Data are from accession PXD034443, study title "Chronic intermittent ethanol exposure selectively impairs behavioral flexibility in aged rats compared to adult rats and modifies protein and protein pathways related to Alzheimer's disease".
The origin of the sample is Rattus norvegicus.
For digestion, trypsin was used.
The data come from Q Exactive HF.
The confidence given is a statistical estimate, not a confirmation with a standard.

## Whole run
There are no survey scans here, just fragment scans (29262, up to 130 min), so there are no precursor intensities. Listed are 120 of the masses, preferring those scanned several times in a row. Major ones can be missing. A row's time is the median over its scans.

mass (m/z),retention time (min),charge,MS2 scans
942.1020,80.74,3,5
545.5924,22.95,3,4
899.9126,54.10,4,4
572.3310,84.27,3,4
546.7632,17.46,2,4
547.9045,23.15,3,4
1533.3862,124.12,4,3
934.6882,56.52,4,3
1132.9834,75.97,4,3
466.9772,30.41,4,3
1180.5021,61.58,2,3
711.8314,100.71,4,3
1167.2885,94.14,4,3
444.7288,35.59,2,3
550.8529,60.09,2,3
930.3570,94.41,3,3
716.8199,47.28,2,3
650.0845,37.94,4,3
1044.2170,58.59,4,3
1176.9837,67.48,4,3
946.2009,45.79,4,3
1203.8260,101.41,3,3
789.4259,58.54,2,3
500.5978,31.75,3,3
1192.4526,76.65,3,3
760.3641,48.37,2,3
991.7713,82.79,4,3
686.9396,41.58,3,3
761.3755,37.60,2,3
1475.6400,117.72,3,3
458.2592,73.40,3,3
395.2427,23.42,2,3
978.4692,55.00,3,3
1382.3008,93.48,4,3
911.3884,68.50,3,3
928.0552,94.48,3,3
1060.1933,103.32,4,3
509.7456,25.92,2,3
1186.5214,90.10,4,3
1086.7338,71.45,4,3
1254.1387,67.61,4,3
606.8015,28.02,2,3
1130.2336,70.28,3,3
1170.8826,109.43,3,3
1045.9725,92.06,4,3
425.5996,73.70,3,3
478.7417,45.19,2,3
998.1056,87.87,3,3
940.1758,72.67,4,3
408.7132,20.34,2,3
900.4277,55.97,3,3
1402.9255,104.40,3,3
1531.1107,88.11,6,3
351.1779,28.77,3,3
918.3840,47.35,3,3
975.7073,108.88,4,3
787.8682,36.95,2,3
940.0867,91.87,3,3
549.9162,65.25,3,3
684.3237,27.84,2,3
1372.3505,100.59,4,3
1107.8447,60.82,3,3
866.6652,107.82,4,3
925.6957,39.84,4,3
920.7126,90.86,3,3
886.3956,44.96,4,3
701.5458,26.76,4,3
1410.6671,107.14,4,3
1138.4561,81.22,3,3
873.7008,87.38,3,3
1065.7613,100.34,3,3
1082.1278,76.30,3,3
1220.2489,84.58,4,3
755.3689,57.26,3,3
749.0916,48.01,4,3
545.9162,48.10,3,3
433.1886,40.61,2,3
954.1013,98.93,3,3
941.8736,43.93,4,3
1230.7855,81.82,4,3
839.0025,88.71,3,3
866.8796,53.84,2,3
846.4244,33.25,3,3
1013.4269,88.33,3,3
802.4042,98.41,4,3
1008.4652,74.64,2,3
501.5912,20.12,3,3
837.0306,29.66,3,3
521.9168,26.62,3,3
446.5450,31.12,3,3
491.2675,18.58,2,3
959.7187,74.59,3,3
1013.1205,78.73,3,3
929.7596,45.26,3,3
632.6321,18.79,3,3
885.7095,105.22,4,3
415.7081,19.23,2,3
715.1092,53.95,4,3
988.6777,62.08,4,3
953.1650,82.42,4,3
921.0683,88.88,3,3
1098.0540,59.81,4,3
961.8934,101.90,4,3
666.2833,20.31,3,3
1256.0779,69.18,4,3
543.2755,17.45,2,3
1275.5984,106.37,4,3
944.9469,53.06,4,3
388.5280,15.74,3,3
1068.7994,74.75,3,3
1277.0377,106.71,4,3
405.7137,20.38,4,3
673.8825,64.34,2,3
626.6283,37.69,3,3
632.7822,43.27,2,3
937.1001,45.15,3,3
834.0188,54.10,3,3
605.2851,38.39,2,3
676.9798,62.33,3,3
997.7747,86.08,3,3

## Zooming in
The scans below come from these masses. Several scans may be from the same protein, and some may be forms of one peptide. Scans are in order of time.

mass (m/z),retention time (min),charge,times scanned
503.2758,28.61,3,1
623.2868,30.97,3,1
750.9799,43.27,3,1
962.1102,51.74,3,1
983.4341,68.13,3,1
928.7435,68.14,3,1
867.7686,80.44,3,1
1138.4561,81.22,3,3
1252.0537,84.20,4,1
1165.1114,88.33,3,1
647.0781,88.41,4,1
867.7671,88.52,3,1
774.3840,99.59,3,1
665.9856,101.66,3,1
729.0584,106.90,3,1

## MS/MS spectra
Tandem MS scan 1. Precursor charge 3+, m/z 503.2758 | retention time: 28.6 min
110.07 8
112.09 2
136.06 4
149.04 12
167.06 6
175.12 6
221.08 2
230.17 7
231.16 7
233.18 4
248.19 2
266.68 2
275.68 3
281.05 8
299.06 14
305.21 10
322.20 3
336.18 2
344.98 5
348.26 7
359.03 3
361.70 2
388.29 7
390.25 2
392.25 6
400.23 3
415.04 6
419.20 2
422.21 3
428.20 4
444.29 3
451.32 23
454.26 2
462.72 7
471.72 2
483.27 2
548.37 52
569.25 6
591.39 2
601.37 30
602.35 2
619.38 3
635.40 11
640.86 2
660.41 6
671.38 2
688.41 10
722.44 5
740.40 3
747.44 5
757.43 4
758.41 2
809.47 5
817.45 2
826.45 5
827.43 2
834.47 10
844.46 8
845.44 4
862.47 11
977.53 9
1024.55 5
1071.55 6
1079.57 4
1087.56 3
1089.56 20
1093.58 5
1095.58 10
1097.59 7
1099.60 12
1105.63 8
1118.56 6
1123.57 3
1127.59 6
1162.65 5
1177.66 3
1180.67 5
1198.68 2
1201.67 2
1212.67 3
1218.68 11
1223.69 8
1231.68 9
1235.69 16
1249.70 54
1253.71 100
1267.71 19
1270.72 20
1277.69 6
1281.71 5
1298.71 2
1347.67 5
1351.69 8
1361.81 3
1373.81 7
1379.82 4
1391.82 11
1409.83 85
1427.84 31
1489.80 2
Peptide matches:
* (+304.21)-RASS(+79.97)SSPK(+304.21) - tentative
* (+304.21)-RAS(+79.97)SSSPK(+304.21) - tentative
The peaks do not settle the modification site.
Peak identities under the best match:
548.37 → y2+
601.37 → b3-H2O+
451.32 → y1+
862.47 → b6-H3PO4+
635.40 → y3+
688.41 → b4-H3PO4+
305.21 → cleaved tag
231.16 → b1++
722.44 → y4+
428.20 → b5-H2O++
619.38 → b3+
471.72 → b6-H2O++
112.09 → R-NH3 immonium
591.39 → a3+
266.68 → b2++

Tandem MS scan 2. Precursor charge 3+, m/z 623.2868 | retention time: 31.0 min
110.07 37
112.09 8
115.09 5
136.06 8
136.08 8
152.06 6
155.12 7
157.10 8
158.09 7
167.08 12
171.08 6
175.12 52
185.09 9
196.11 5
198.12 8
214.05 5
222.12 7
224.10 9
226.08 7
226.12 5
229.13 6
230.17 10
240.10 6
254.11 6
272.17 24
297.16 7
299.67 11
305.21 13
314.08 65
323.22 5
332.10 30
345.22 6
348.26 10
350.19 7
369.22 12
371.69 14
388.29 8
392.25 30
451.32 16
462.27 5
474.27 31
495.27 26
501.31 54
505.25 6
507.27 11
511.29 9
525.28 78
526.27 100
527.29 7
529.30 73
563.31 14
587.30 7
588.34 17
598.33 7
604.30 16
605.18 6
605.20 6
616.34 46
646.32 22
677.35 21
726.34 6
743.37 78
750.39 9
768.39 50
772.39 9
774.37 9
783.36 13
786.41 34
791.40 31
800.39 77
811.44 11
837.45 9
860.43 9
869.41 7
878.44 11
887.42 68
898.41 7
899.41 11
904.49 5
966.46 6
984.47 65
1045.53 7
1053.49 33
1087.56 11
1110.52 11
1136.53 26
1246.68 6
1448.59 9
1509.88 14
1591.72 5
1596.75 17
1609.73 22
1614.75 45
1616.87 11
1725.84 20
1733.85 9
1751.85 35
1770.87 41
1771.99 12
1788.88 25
Peptide matches:
* (+304.21)-SHSTS(+79.97)PSGPGDEVAR - fair
* (+304.21)-SHS(+79.97)TSPSGPGDEVAR - speculative
* (+304.21)-SHST(+79.97)SPSGPGDEVAR - speculative
The peaks do not settle the modification site.
Peak identities under the best match:
743.37 → y7+
800.39 → y8+
529.30 → b2+
887.42 → y9+
984.47 → y10+
501.31 → a2+
175.12 → y1+
616.34 → b3+
110.07 → H immonium
786.41 → b5-H3PO4+
1053.49 → y11-H3PO4+
474.27 → y4+
392.25 → b1+
646.32 → y6+
588.34 → a3+
783.36 → y8-NH3+
305.21 → cleaved tag
167.08 → PS-H2O internal
299.67 → b3-H2O++
185.09 → PS internal
511.29 → b2-H2O+
157.10 → PS-CO internal
112.09 → R-NH3 immonium
350.19 → b4-H2O++
598.33 → b3-H2O+
869.41 → y9-H2O+
158.09 → y1-NH3+
345.22 → y3+
726.34 → y7-NH3+
966.46 → y10-H2O+
229.13 → y2-NH3+

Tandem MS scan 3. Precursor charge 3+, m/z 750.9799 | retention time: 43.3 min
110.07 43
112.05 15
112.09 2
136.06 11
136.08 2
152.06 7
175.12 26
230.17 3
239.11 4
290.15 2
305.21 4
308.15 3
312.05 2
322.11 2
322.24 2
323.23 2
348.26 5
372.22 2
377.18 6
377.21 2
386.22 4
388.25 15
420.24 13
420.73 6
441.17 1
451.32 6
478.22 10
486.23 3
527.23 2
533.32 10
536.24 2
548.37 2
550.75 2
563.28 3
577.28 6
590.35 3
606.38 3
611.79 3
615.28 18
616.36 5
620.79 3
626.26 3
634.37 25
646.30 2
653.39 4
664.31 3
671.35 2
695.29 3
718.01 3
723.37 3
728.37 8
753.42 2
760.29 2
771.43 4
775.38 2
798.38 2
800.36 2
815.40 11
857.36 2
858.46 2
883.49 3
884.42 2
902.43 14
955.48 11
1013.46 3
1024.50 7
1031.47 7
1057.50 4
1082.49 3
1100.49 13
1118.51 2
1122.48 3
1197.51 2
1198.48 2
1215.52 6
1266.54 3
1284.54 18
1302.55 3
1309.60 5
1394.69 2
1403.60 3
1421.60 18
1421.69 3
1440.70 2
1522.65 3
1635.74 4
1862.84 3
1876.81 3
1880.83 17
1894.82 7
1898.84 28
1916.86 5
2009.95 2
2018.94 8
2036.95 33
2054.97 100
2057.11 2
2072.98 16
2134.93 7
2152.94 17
Peptide matches:
* (+304.21)-DLTHS(+79.97)DS(+79.97)ESSLHTSDR - firm
Peak identities:
110.07 → H immonium
175.12 → y1+
634.37 → b3+
615.28 → y5+
902.43 → y8+
420.24 → b1+
1100.49 → y10-H3PO4+
955.48 → b6-H3PO4+
815.40 → y7+
533.32 → b2+
478.22 → y4+
728.37 → y6+
1031.47 → y9+
1215.52 → y11-H3PO4+
377.18 → y3+
420.73 → b5-H3PO4++
616.36 → b3-H2O+
386.22 → b4++
305.21 → cleaved tag
771.43 → b4+
1122.48 → b7-H3PO4+
626.26 → b8-H3PO4++
308.15 → y5++
1013.46 → y9-H2O+
606.38 → a3+
550.75 → y10-H3PO4++
112.09 → R-NH3 immonium
527.23 → b6++
290.15 → y2+
884.42 → y8-H2O+
377.21 → b4-H2O++
760.29 → y13-H3PO4++
753.42 → b4-H2O+
441.17 → HTSD internal

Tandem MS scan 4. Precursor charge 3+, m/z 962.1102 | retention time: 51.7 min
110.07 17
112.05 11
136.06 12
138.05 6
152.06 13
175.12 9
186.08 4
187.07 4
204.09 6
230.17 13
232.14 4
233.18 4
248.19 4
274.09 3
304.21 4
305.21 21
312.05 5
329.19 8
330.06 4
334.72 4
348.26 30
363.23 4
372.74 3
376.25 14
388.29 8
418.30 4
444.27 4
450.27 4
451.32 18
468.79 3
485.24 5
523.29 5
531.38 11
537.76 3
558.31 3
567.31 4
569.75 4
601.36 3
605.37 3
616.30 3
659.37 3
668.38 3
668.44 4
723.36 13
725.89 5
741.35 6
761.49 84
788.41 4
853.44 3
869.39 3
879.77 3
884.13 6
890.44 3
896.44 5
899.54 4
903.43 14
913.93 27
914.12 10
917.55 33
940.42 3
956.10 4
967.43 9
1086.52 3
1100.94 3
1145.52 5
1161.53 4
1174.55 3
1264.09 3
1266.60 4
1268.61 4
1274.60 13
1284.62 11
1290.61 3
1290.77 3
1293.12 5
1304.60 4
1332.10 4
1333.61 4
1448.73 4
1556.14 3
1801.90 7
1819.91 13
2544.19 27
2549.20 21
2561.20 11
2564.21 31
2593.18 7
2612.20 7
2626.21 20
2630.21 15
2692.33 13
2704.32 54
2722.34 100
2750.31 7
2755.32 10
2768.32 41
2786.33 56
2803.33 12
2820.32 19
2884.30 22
Peptide matches:
* (+304.21)-AM(+15.99)AEEDNGSIGEETDSS(+79.97)PGRK(+304.21) - fair
* (+304.21)-AM(+15.99)AEEDNGSIGEETDS(+79.97)SPGRK(+304.21) - speculative
The peaks do not settle the modification site.
Peak identities under the best match:
761.49 → y4+
917.55 → y6-H3PO4+
348.26 → a1+
2884.30 → prec+
305.21 → cleaved tag
451.32 → y1+
376.25 → b1+
903.43 → b6-CH4SO+
1819.91 → y15-H3PO4+
723.36 → b4+
967.43 → b6+
523.29 → b2+
304.21 → y2++
1448.73 → y11-H3PO4+
1161.53 → b9-CH4SO+
567.31 → y8-H3PO4++
956.10 → prec-H2O+++
788.41 → b5-CH4SO+
616.30 → y8++
659.37 → b4-CH4SO+
372.74 → y4-NH3++
853.44 → y14-H3PO4++

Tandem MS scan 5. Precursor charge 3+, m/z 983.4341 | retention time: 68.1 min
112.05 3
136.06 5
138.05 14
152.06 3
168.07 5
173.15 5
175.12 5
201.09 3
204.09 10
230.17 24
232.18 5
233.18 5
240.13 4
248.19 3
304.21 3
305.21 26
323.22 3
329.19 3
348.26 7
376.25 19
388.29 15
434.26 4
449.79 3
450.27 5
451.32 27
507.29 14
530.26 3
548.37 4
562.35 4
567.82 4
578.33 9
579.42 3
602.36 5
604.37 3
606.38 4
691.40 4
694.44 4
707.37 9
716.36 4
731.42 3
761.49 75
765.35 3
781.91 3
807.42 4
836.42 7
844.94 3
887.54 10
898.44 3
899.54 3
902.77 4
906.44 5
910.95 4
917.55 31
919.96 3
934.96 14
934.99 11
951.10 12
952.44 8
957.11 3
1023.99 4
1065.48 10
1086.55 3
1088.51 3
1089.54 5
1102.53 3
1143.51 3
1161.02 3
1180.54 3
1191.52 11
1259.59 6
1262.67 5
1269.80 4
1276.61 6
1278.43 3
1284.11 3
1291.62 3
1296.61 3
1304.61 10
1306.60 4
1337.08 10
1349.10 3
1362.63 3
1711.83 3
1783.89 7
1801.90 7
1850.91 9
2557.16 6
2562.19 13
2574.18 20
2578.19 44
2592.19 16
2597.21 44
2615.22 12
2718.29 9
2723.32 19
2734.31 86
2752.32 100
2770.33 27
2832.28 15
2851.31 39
Peptide matches:
* (+304.21)-AMAEEDNGS(+79.97)IGEETDSS(+79.97)PGRK(+304.21) - fair
* (+304.21)-AMAEEDNGS(+79.97)IGEETDS(+79.97)SPGRK(+304.21) - speculative
The peaks do not settle the modification site.
Peak identities under the best match:
761.49 → y4+
917.55 → y6-H3PO4+
451.32 → y1+
305.21 → cleaved tag
376.25 → b1+
507.29 → b2+
1191.52 → b9-H3PO4+
1065.48 → b7+
1304.61 → b10-H3PO4+
707.37 → b4+
578.33 → b3+
836.42 → b5+
348.26 → a1+
1262.67 → y9-H3PO4+
304.21 → y2++

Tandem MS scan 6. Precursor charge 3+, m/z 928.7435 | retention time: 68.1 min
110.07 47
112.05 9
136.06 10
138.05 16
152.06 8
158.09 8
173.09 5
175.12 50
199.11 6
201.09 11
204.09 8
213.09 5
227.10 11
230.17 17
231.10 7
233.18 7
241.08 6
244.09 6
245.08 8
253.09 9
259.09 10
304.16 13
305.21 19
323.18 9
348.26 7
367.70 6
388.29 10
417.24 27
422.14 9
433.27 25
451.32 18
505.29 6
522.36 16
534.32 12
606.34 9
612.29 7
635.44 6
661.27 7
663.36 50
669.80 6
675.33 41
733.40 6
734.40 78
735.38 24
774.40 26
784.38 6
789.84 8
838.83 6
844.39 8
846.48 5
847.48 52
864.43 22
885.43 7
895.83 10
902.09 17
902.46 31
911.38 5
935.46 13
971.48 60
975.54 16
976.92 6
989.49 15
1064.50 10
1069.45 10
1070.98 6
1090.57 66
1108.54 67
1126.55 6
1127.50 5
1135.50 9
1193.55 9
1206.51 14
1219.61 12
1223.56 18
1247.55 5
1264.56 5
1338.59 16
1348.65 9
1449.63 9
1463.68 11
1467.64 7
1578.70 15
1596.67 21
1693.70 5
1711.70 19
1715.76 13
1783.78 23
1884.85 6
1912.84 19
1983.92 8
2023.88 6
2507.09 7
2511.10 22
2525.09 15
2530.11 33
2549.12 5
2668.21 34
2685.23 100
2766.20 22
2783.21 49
Peptide matches:
* (+304.21)-QTEALQDEEDDHS(+79.97)QVEELER - firm
Peak identities:
734.40 → b4+
1108.54 → y9-H3PO4+
1090.57 → b7+
971.48 → y8-H3PO4+
847.48 → b5+
175.12 → y1+
663.36 → b3+
110.07 → H immonium
675.33 → y5+
902.46 → y7+
417.24 → y3+
774.40 → y6+
433.27 → b1+
1596.67 → y13-H3PO4+
1912.84 → b14-H3PO4+
305.21 → cleaved tag
1711.70 → y14-H3PO4+
1223.56 → y10-H3PO4+
1338.59 → y11-H3PO4+
975.54 → b6+
1578.70 → b11+
1206.51 → y9+
304.16 → y2+
1715.76 → b12+
534.32 → b2+
1219.61 → b8+
1463.68 → b10+
201.09 → EA internal
1069.45 → y8+
259.09 → EE internal
253.09 → DH internal
1348.65 → b9+
1135.50 → b17-H3PO4++
158.09 → y1-NH3+
245.08 → DE internal
231.10 → TE internal
1467.64 → y12-H3PO4+
885.43 → y7-NH3+
661.27 → y10++
612.29 → y10-H3PO4++
669.80 → y11-H3PO4++
976.92 → y16-H3PO4++
1070.98 → b16-H3PO4++
244.09 → QD internal
241.08 → EE-H2O internal
838.83 → y13-H2O++
2023.88 → y17-H3PO4+
213.09 → TE-H2O internal
173.09 → EA-CO internal

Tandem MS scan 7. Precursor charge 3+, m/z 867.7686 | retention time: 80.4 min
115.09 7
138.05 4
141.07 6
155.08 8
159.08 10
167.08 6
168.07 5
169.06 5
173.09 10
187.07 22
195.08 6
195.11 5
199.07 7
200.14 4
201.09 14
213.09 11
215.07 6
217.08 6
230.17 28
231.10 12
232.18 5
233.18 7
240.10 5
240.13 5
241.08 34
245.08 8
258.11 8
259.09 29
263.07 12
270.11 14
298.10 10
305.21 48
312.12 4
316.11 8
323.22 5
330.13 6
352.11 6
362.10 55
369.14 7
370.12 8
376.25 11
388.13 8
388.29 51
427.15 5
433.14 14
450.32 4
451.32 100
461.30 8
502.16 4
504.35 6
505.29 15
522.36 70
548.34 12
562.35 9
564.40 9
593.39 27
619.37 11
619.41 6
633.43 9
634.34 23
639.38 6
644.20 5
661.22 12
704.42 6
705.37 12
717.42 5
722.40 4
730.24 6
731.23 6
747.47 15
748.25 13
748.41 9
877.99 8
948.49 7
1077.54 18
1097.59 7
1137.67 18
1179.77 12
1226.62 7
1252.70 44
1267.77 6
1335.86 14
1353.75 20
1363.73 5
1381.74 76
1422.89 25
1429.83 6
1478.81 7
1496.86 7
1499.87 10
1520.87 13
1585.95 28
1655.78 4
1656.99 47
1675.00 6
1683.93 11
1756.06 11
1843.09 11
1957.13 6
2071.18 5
Peptide matches:
* (+42.01)-GDM(+15.99)ANNSVAYSGVK(+304.21)NS(+79.97)LK(+304.21) - firm
Peak identities:
451.32 → y1+
362.10 → b3+
305.21 → cleaved tag
1656.99 → y10-H3PO4+
1585.95 → y9-H3PO4+
1422.89 → y8-H3PO4+
187.07 → a2+
747.47 → y4-H3PO4+
433.14 → b4+
1335.86 → y7-H3PO4+
748.25 → b7+
1520.87 → y8+
661.22 → b6+
1179.77 → y5-H3PO4+
1756.06 → y11-H3PO4+
1683.93 → y9+
1843.09 → y12-H3PO4+
298.10 → b3-CH4SO+
564.40 → y2+
633.43 → y3-H3PO4+
877.99 → y10++
369.14 → b4-CH4SO+
1957.13 → y13-H3PO4+
731.23 → b7-NH3+
215.07 → b2+
730.24 → b7-H2O+
639.38 → y5++
644.20 → b6-NH3+
2071.18 → y14-H3PO4+
717.42 → y7++

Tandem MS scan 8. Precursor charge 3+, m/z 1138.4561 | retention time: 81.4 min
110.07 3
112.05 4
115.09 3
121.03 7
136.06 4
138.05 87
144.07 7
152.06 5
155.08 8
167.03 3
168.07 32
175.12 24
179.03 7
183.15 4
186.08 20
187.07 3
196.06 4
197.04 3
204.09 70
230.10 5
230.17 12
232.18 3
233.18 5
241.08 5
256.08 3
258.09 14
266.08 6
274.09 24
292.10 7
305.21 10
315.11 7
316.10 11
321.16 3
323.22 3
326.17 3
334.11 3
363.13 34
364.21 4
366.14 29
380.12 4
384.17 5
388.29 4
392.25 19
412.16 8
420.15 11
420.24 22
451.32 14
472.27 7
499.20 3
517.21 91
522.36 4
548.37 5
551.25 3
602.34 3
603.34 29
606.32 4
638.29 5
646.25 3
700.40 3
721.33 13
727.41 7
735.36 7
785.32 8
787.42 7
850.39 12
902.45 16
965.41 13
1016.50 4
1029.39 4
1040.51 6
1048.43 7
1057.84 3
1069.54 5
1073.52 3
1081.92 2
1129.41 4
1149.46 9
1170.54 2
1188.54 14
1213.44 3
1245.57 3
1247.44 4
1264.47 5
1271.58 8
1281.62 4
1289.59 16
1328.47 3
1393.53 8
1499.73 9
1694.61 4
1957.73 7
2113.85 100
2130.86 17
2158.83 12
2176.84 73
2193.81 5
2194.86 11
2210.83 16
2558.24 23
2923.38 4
Peptide matches:
* (+304.21)-SPNPSDGGGDTPLAQS(+79.97)DEEDGDGGGAEPGPC(+57.02)S - good
Peak identities:
517.21 → y5+
363.13 → y3+
603.34 → b3+
392.25 → b1+
902.45 → b6+
1289.59 → b11+
1188.54 → b10+
420.15 → y4+
305.21 → cleaved tag
1499.73 → b13+
1271.58 → b11-H2O+
412.16 → PGPC(+57.02) internal
315.11 → GPC(+57.02) internal
787.42 → b5+
266.08 → y2+
1016.50 → b8+
499.20 → y5-H2O+
1073.52 → b9+
700.40 → b4+
646.25 → y6+
1170.54 → b10-H2O+

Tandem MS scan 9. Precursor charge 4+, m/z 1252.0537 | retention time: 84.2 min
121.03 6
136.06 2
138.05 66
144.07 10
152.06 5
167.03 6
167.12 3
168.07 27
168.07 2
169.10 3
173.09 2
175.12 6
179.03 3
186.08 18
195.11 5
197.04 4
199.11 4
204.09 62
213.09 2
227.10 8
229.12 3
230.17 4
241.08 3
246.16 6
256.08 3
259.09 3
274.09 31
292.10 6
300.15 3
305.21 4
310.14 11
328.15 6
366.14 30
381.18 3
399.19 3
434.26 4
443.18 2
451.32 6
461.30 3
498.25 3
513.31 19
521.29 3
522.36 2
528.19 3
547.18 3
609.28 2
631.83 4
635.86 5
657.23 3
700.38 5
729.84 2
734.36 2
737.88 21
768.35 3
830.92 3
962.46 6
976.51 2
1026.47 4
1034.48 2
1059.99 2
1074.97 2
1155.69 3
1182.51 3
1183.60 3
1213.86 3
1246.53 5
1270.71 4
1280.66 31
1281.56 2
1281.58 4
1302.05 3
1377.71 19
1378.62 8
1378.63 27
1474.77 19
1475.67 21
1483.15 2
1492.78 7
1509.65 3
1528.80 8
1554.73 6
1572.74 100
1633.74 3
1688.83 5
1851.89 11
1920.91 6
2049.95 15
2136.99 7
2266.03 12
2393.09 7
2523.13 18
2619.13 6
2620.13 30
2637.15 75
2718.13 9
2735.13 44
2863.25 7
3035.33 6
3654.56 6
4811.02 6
Peptide matches:
* (+304.21)-ESTTK(+304.21)DEEC(+57.02)YSES(+79.97)EQEDPETAVEAPPPPSASATSS(+79.97)PVAAR - tentative
* (+304.21)-ESTTK(+304.21)DEEC(+57.02)YS(+79.97)ESEQEDPETAVEAPPPPSASATSS(+79.97)PVAAR - speculative
* (+304.21)-ESTTK(+304.21)DEEC(+57.02)YSES(+79.97)EQEDPETAVEAPPPPSASATS(+79.97)SPVAAR - speculative
* (+304.21)-ESTTK(+304.21)DEEC(+57.02)YSES(+79.97)EQEDPETAVEAPPPPSAS(+79.97)ATSSPVAAR - speculative
The peaks do not settle the modification site.
Peak identities under the best match:
1572.74 → y16+
1280.66 → y14-H3PO4+
1378.63 → y14+
737.88 → y16-H3PO4++
1474.77 → y16-H3PO4+
1377.71 → y15-H3PO4+
513.31 → y5+
2523.13 → b16-H3PO4+
2049.95 → b12-H2O+
2266.03 → b14-H3PO4+
310.14 → PET-H2O internal
1851.89 → b10+
2718.13 → b17-H2O+
1528.80 → b8+
227.10 → PE internal
2136.99 → b13-H3PO4+
175.12 → y1+
246.16 → y2+
1920.91 → b11-H2O+
328.15 → PET internal
1554.73 → y16-H2O+
1688.83 → b9+
195.11 → PP internal
1246.53 → b15++
700.38 → b7++
635.86 → b6++
1026.47 → y10+
434.26 → b1+
1270.71 → b6+
305.21 → cleaved tag
1281.58 → y13+
199.11 → PE-CO internal
399.19 → PETA internal
1155.69 → b5+
229.12 → VE internal
521.29 → b2+
1182.51 → b14++
167.12 → PP-CO internal
498.25 → PETAV internal
1183.60 → y13-H3PO4+
1302.05 → b16-H2O++
241.08 → EE-H2O internal
259.09 → EE internal
169.10 → AP internal
300.15 → AVE internal
1034.48 → b12++
213.09 → DP internal
1483.15 → b20-H3PO4++
443.18 → DPET internal
173.09 → TA internal

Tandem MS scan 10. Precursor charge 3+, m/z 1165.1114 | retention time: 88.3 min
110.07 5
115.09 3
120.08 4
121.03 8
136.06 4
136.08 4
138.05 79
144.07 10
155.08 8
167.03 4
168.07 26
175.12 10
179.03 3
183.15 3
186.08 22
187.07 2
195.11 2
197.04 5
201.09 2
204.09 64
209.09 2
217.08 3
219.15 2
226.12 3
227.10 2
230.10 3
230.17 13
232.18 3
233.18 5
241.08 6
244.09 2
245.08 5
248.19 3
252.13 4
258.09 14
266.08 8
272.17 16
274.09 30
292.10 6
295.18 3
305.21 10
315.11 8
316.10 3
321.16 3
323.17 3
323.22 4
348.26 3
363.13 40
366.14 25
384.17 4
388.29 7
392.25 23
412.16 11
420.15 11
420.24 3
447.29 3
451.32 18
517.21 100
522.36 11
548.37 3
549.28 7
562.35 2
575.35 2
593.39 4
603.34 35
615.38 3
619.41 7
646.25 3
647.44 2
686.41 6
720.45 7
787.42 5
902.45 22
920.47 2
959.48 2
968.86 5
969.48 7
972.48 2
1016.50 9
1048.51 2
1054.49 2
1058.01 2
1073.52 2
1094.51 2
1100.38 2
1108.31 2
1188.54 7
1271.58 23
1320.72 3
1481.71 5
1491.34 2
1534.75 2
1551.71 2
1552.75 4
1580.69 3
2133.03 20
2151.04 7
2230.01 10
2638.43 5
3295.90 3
Compared with scan 8, the neutral mass is about 79.97 Da heavier. Recurring here: scan 8's b8+, b9+, b10+, y2+, y3+, y4+, y5+ and y6+.
Peptide matches:
* (+304.21)-SPNPSDGGGDT(+79.97)PLAQS(+79.97)DEEDGDGGGAEPGPC(+57.02)S - firm
Peak identities:
517.21 → y5+
363.13 → y3+
603.34 → b3+
392.25 → b1+
1271.58 → b11-H3PO4+
902.45 → b6+
420.15 → y4+
412.16 → PGPC(+57.02) internal
305.21 → cleaved tag
1016.50 → b8+
315.11 → GPC(+57.02) internal
266.08 → y2+
1188.54 → b10+
787.42 → b5+
1481.71 → b13-H3PO4+
1552.75 → b14-H3PO4+
252.13 → PGP internal
646.25 → y6+
959.48 → b7+
575.35 → a3+
1073.52 → b9+

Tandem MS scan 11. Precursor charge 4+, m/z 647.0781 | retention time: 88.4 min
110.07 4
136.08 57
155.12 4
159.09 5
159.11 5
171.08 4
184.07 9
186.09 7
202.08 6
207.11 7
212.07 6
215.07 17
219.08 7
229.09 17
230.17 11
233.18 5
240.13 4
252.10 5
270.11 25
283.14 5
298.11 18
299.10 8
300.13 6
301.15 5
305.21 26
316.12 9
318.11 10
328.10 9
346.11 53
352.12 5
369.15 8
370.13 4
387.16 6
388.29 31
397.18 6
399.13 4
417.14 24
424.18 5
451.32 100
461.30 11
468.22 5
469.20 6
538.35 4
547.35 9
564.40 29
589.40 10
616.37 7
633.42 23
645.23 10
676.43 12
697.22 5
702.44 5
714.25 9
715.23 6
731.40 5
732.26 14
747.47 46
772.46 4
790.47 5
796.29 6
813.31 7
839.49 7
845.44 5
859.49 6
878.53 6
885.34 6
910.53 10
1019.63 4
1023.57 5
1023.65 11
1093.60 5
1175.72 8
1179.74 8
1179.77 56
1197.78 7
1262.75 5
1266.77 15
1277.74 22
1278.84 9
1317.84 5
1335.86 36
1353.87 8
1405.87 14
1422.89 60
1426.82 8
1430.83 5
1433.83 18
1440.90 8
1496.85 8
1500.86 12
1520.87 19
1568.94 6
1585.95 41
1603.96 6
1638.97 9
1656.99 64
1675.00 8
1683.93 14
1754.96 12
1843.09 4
Compared with scan 7, the neutral mass is about 16.00 Da lighter. Shared peaks include that scan's b2+, y1+, y2+, y8+ and y9+. Shifted by that mass: scan 7's b3+ to 346.11, b4+ to 417.14, b6+ to 645.23, b7+ to 732.26.
Peptide matches:
* (+42.01)-GDMANNSVAYSGVK(+304.21)NS(+79.97)LK(+304.21) - firm
Peak identities:
451.32 → y1+
1656.99 → y10-H3PO4+
1422.89 → y8-H3PO4+
136.08 → Y immonium
1179.77 → y5-H3PO4+
346.11 → b3+
747.47 → y4-H3PO4+
1585.95 → y9-H3PO4+
1335.86 → y7-H3PO4+
564.40 → y2+
305.21 → cleaved tag
417.14 → b4+
633.42 → y3-H3PO4+
1277.74 → y5+
1520.87 → y8+
298.11 → NNS-H2O internal
1433.83 → y7+
229.09 → NN internal
215.07 → b2+
1683.93 → y9+
732.26 → b7+
676.43 → SGVK(+304.21) internal
1754.96 → y10+
318.11 → a3+
645.23 → b6+
589.40 → GVK(+304.21) internal
547.35 → K(+304.21)N internal
184.07 → NS-H2O internal
316.12 → NNS internal
714.25 → b7-H2O+
1278.84 → y6-H3PO4+
328.10 → b3-H2O+
813.31 → b8-H2O+
186.09 → AN internal
885.34 → b9-NH3+
202.08 → NS internal
878.53 → y11-H3PO4++
387.16 → ANNS internal
715.23 → b7-NH3+
300.13 → ANN internal
301.15 → NSV internal
845.44 → y4+
283.14 → NSV-H2O internal
731.40 → y3+
1843.09 → y12-H3PO4+
399.13 → b4-H2O+

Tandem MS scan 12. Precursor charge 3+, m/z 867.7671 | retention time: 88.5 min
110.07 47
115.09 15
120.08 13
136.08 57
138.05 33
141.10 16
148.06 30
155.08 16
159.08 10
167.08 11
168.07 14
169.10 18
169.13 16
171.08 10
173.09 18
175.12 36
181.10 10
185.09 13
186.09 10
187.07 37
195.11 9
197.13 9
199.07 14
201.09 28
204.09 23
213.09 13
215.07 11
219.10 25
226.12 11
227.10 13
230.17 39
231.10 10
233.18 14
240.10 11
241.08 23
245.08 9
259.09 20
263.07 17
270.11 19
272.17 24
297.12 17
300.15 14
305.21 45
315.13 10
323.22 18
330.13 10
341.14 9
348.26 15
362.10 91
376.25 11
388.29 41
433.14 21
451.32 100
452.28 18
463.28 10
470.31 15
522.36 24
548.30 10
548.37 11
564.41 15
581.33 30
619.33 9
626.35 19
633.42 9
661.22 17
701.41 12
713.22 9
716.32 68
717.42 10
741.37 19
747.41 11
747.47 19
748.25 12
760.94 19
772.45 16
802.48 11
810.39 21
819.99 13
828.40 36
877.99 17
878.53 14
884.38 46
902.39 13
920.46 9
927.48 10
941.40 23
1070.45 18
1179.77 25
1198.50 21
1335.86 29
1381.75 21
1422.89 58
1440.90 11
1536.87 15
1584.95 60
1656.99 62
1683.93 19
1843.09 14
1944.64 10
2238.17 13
The same precursor as scan 7, but 8 min later. Shared peaks include scan 7's b4+, b6+, b7+, y1+, y2+, y7++, y9+ and y10++.
Peptide matches:
* (+42.01)-GDM(+15.99)ANNSVAYSGVK(+304.21)NS(+79.97)LK(+304.21) - firm
Peak identities:
451.32 → y1+
362.10 → b3+
1656.99 → y10-H3PO4+
1422.89 → y8-H3PO4+
136.08 → Y immonium
305.21 → cleaved tag
187.07 → a2+
1335.86 → y7-H3PO4+
1179.77 → y5-H3PO4+
433.14 → b4+
747.47 → y4-H3PO4+
1683.93 → y9+
760.94 → y8++
661.22 → b6+
877.99 → y10++
564.41 → y2+
878.53 → y11-H3PO4++
1843.09 → y12-H3PO4+
748.25 → b7+
747.41 → y15+++
215.07 → b2+
717.42 → y7++
633.42 → y3-H3PO4+

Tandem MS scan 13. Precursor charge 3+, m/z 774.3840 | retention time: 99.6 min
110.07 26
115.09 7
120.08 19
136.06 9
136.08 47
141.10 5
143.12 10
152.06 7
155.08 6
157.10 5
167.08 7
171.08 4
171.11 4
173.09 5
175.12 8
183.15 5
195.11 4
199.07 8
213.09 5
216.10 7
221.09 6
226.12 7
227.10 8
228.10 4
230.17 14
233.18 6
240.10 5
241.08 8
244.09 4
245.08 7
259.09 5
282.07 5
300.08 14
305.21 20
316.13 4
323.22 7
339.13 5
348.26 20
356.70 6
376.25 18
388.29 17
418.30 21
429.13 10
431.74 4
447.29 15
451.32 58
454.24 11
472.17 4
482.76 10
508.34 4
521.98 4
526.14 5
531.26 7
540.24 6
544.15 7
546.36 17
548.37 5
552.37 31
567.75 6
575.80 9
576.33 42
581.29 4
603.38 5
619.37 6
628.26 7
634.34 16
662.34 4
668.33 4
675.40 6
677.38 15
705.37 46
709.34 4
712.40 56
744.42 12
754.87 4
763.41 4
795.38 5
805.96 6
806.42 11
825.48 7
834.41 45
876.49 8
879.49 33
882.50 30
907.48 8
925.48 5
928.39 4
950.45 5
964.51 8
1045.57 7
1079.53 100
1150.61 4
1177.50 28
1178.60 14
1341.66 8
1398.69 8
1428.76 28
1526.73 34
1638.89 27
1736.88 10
Peptide matches:
* (+304.21)-IQES(+79.97)YGDVYGIC(+57.02)TK(+304.21) - firm
Peak identities:
1079.53 → b7-H3PO4+
451.32 → y1+
712.40 → y3+
136.08 → Y immonium
552.37 → y2+
882.50 → y5+
1177.50 → b7+
418.30 → b1+
305.21 → cleaved tag
546.36 → b2+
1178.60 → b8-H3PO4+
744.42 → b4-H3PO4+
907.48 → b5-H3PO4+
1341.66 → b9-H3PO4+
964.51 → b6-H3PO4+
1398.69 → b10-H3PO4+
1045.57 → y6+
825.48 → y4+
675.40 → b3+
356.70 → y3++

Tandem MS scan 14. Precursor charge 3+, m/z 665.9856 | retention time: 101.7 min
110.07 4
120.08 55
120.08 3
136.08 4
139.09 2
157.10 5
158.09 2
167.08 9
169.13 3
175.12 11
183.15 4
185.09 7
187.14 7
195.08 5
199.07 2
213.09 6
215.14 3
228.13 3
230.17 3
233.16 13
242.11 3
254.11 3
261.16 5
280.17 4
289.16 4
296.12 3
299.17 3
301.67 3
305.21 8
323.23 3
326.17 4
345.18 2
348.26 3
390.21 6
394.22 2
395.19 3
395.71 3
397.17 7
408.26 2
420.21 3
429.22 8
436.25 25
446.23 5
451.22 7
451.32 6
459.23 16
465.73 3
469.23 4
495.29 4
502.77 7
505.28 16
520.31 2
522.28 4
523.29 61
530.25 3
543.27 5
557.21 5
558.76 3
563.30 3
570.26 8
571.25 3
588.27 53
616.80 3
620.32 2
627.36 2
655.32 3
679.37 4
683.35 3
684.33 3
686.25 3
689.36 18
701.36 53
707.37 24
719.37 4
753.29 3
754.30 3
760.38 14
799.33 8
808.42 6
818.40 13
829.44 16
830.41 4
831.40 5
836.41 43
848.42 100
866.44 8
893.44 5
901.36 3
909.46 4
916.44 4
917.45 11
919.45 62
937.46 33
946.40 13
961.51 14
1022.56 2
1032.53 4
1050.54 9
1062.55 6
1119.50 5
Peptide matches:
* (+304.21)-MSPSETLFLES(+79.97)TNR - firm
Peak identities:
848.42 → y7-H3PO4+
919.45 → b6-H2O+
523.29 → b2+
120.08 → F immonium
701.36 → y6-H3PO4+
588.27 → y5-H3PO4+
836.41 → b5+
937.46 → b6+
436.25 → b1+
707.37 → b4+
689.36 → b4-H2O+
505.28 → b2-H2O+
459.23 → y4-H3PO4+
961.51 → y8-H3PO4+
946.40 → y7+
233.16 → LF-CO internal
818.40 → b5-H2O+
175.12 → y1+
1050.54 → b7+
167.08 → SP-H2O internal
305.21 → cleaved tag
799.33 → y6+
187.14 → TL-CO internal
185.09 → SP internal
390.21 → y3+
1062.55 → y9-H3PO4+
808.42 → a5+
557.21 → y4+
261.16 → LF internal
157.10 → SP-CO internal
1032.53 → b7-H2O+
909.46 → a6+
495.29 → a2+
679.37 → a4+
289.16 → y2+
215.14 → TL internal
686.25 → y5+
530.25 → y8++
408.26 → a1+
158.09 → y1-NH3+

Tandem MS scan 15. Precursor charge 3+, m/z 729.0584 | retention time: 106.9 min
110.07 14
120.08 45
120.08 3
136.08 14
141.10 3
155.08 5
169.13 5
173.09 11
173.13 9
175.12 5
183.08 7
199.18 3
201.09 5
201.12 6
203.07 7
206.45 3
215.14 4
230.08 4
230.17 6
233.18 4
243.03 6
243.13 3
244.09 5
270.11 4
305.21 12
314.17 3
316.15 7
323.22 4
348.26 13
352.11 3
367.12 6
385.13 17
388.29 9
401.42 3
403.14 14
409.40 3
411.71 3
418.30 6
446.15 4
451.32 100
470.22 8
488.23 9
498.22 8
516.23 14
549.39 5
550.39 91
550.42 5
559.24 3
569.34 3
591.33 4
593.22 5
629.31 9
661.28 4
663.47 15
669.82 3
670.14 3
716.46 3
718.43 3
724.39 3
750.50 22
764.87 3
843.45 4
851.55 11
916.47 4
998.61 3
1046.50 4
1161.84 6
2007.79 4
Peptide matches:
* EASDIILTDDNFTSIVK(+304.21) - firm
Peak identities:
451.32 → y1+
550.39 → y2+
120.08 → F immonium
750.50 → y4+
385.13 → b4-H2O+
663.47 → y3+
516.23 → b5+
403.14 → b4+
305.21 → cleaved tag
851.55 → y5+
173.09 → a2+
488.23 → a5+
173.13 → SI-CO internal
629.31 → b6+
498.22 → b5-H2O+
203.07 → SD internal
316.15 → SDI internal
183.08 → b2-H2O+
201.12 → SI internal
201.09 → b2+
270.11 → b3-H2O+
215.14 → LT internal
446.15 → TDDN internal
843.45 → b8+
230.08 → DN internal
724.39 → b7-H2O+
998.61 → y6+

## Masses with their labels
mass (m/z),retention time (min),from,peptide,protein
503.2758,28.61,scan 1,(+304.21)-RASS(+79.97)SSPK(+304.21) (site uncertain),Ipcef1
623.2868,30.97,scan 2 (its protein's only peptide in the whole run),(+304.21)-SHSTS(+79.97)PSGPGDEVAR (site uncertain),Arfip2 (rests on one peptide)
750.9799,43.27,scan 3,(+304.21)-DLTHS(+79.97)DS(+79.97)ESSLHTSDR,Stim1
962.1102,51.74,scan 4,(+304.21)-AM(+15.99)AEEDNGSIGEETDSS(+79.97)PGRK(+304.21) (site uncertain),Stim1
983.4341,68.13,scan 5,(+304.21)-AMAEEDNGS(+79.97)IGEETDSS(+79.97)PGRK(+304.21) (site uncertain),Stim1
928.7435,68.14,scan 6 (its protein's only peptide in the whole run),(+304.21)-QTEALQDEEDDHS(+79.97)QVEELER,Pdxdc1 (rests on one peptide)
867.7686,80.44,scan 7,(+42.01)-GDM(+15.99)ANNSVAYSGVK(+304.21)NS(+79.97)LK(+304.21),Atp2b1
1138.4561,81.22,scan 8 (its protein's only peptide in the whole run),(+304.21)-SPNPSDGGGDTPLAQS(+79.97)DEEDGDGGGAEPGPC(+57.02)S,Dbndd2 (rests on one peptide)
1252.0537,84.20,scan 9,(+304.21)-ESTTK(+304.21)DEEC(+57.02)YSES(+79.97)EQEDPETAVEAPPPPSASATSS(+79.97)PVAAR (only a guess),"Ipcef1, if the peptide is right"
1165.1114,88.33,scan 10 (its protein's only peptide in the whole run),(+304.21)-SPNPSDGGGDT(+79.97)PLAQS(+79.97)DEEDGDGGGAEPGPC(+57.02)S,Dbndd2 (rests on one peptide)
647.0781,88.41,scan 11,(+42.01)-GDMANNSVAYSGVK(+304.21)NS(+79.97)LK(+304.21),Atp2b1
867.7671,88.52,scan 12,(+42.01)-GDM(+15.99)ANNSVAYSGVK(+304.21)NS(+79.97)LK(+304.21),Atp2b1
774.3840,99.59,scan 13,(+304.21)-IQES(+79.97)YGDVYGIC(+57.02)TK(+304.21),Atp2b1
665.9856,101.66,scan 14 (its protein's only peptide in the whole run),(+304.21)-MSPSETLFLES(+79.97)TNR,Rragd (rests on one peptide)
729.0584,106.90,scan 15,EASDIILTDDNFTSIVK(+304.21),Atp2b1 (or a close relative)

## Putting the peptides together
- Scans 3, 4 and 5: 2 peptides of Stromal interaction molecule 1 (Stim1, P84903). These scans cover residues 515-530 and 652-672 of its 685 residues.
- Scans 7, 11, 12, 13 and 15: 3 peptides of Plasma membrane calcium-transporting ATPase 1 (Atp2b1, P11505). These scans cover residues 2-19, 49-62 and 824-840 of its 1220 residues. 1 of the peptides could also come from a close relative.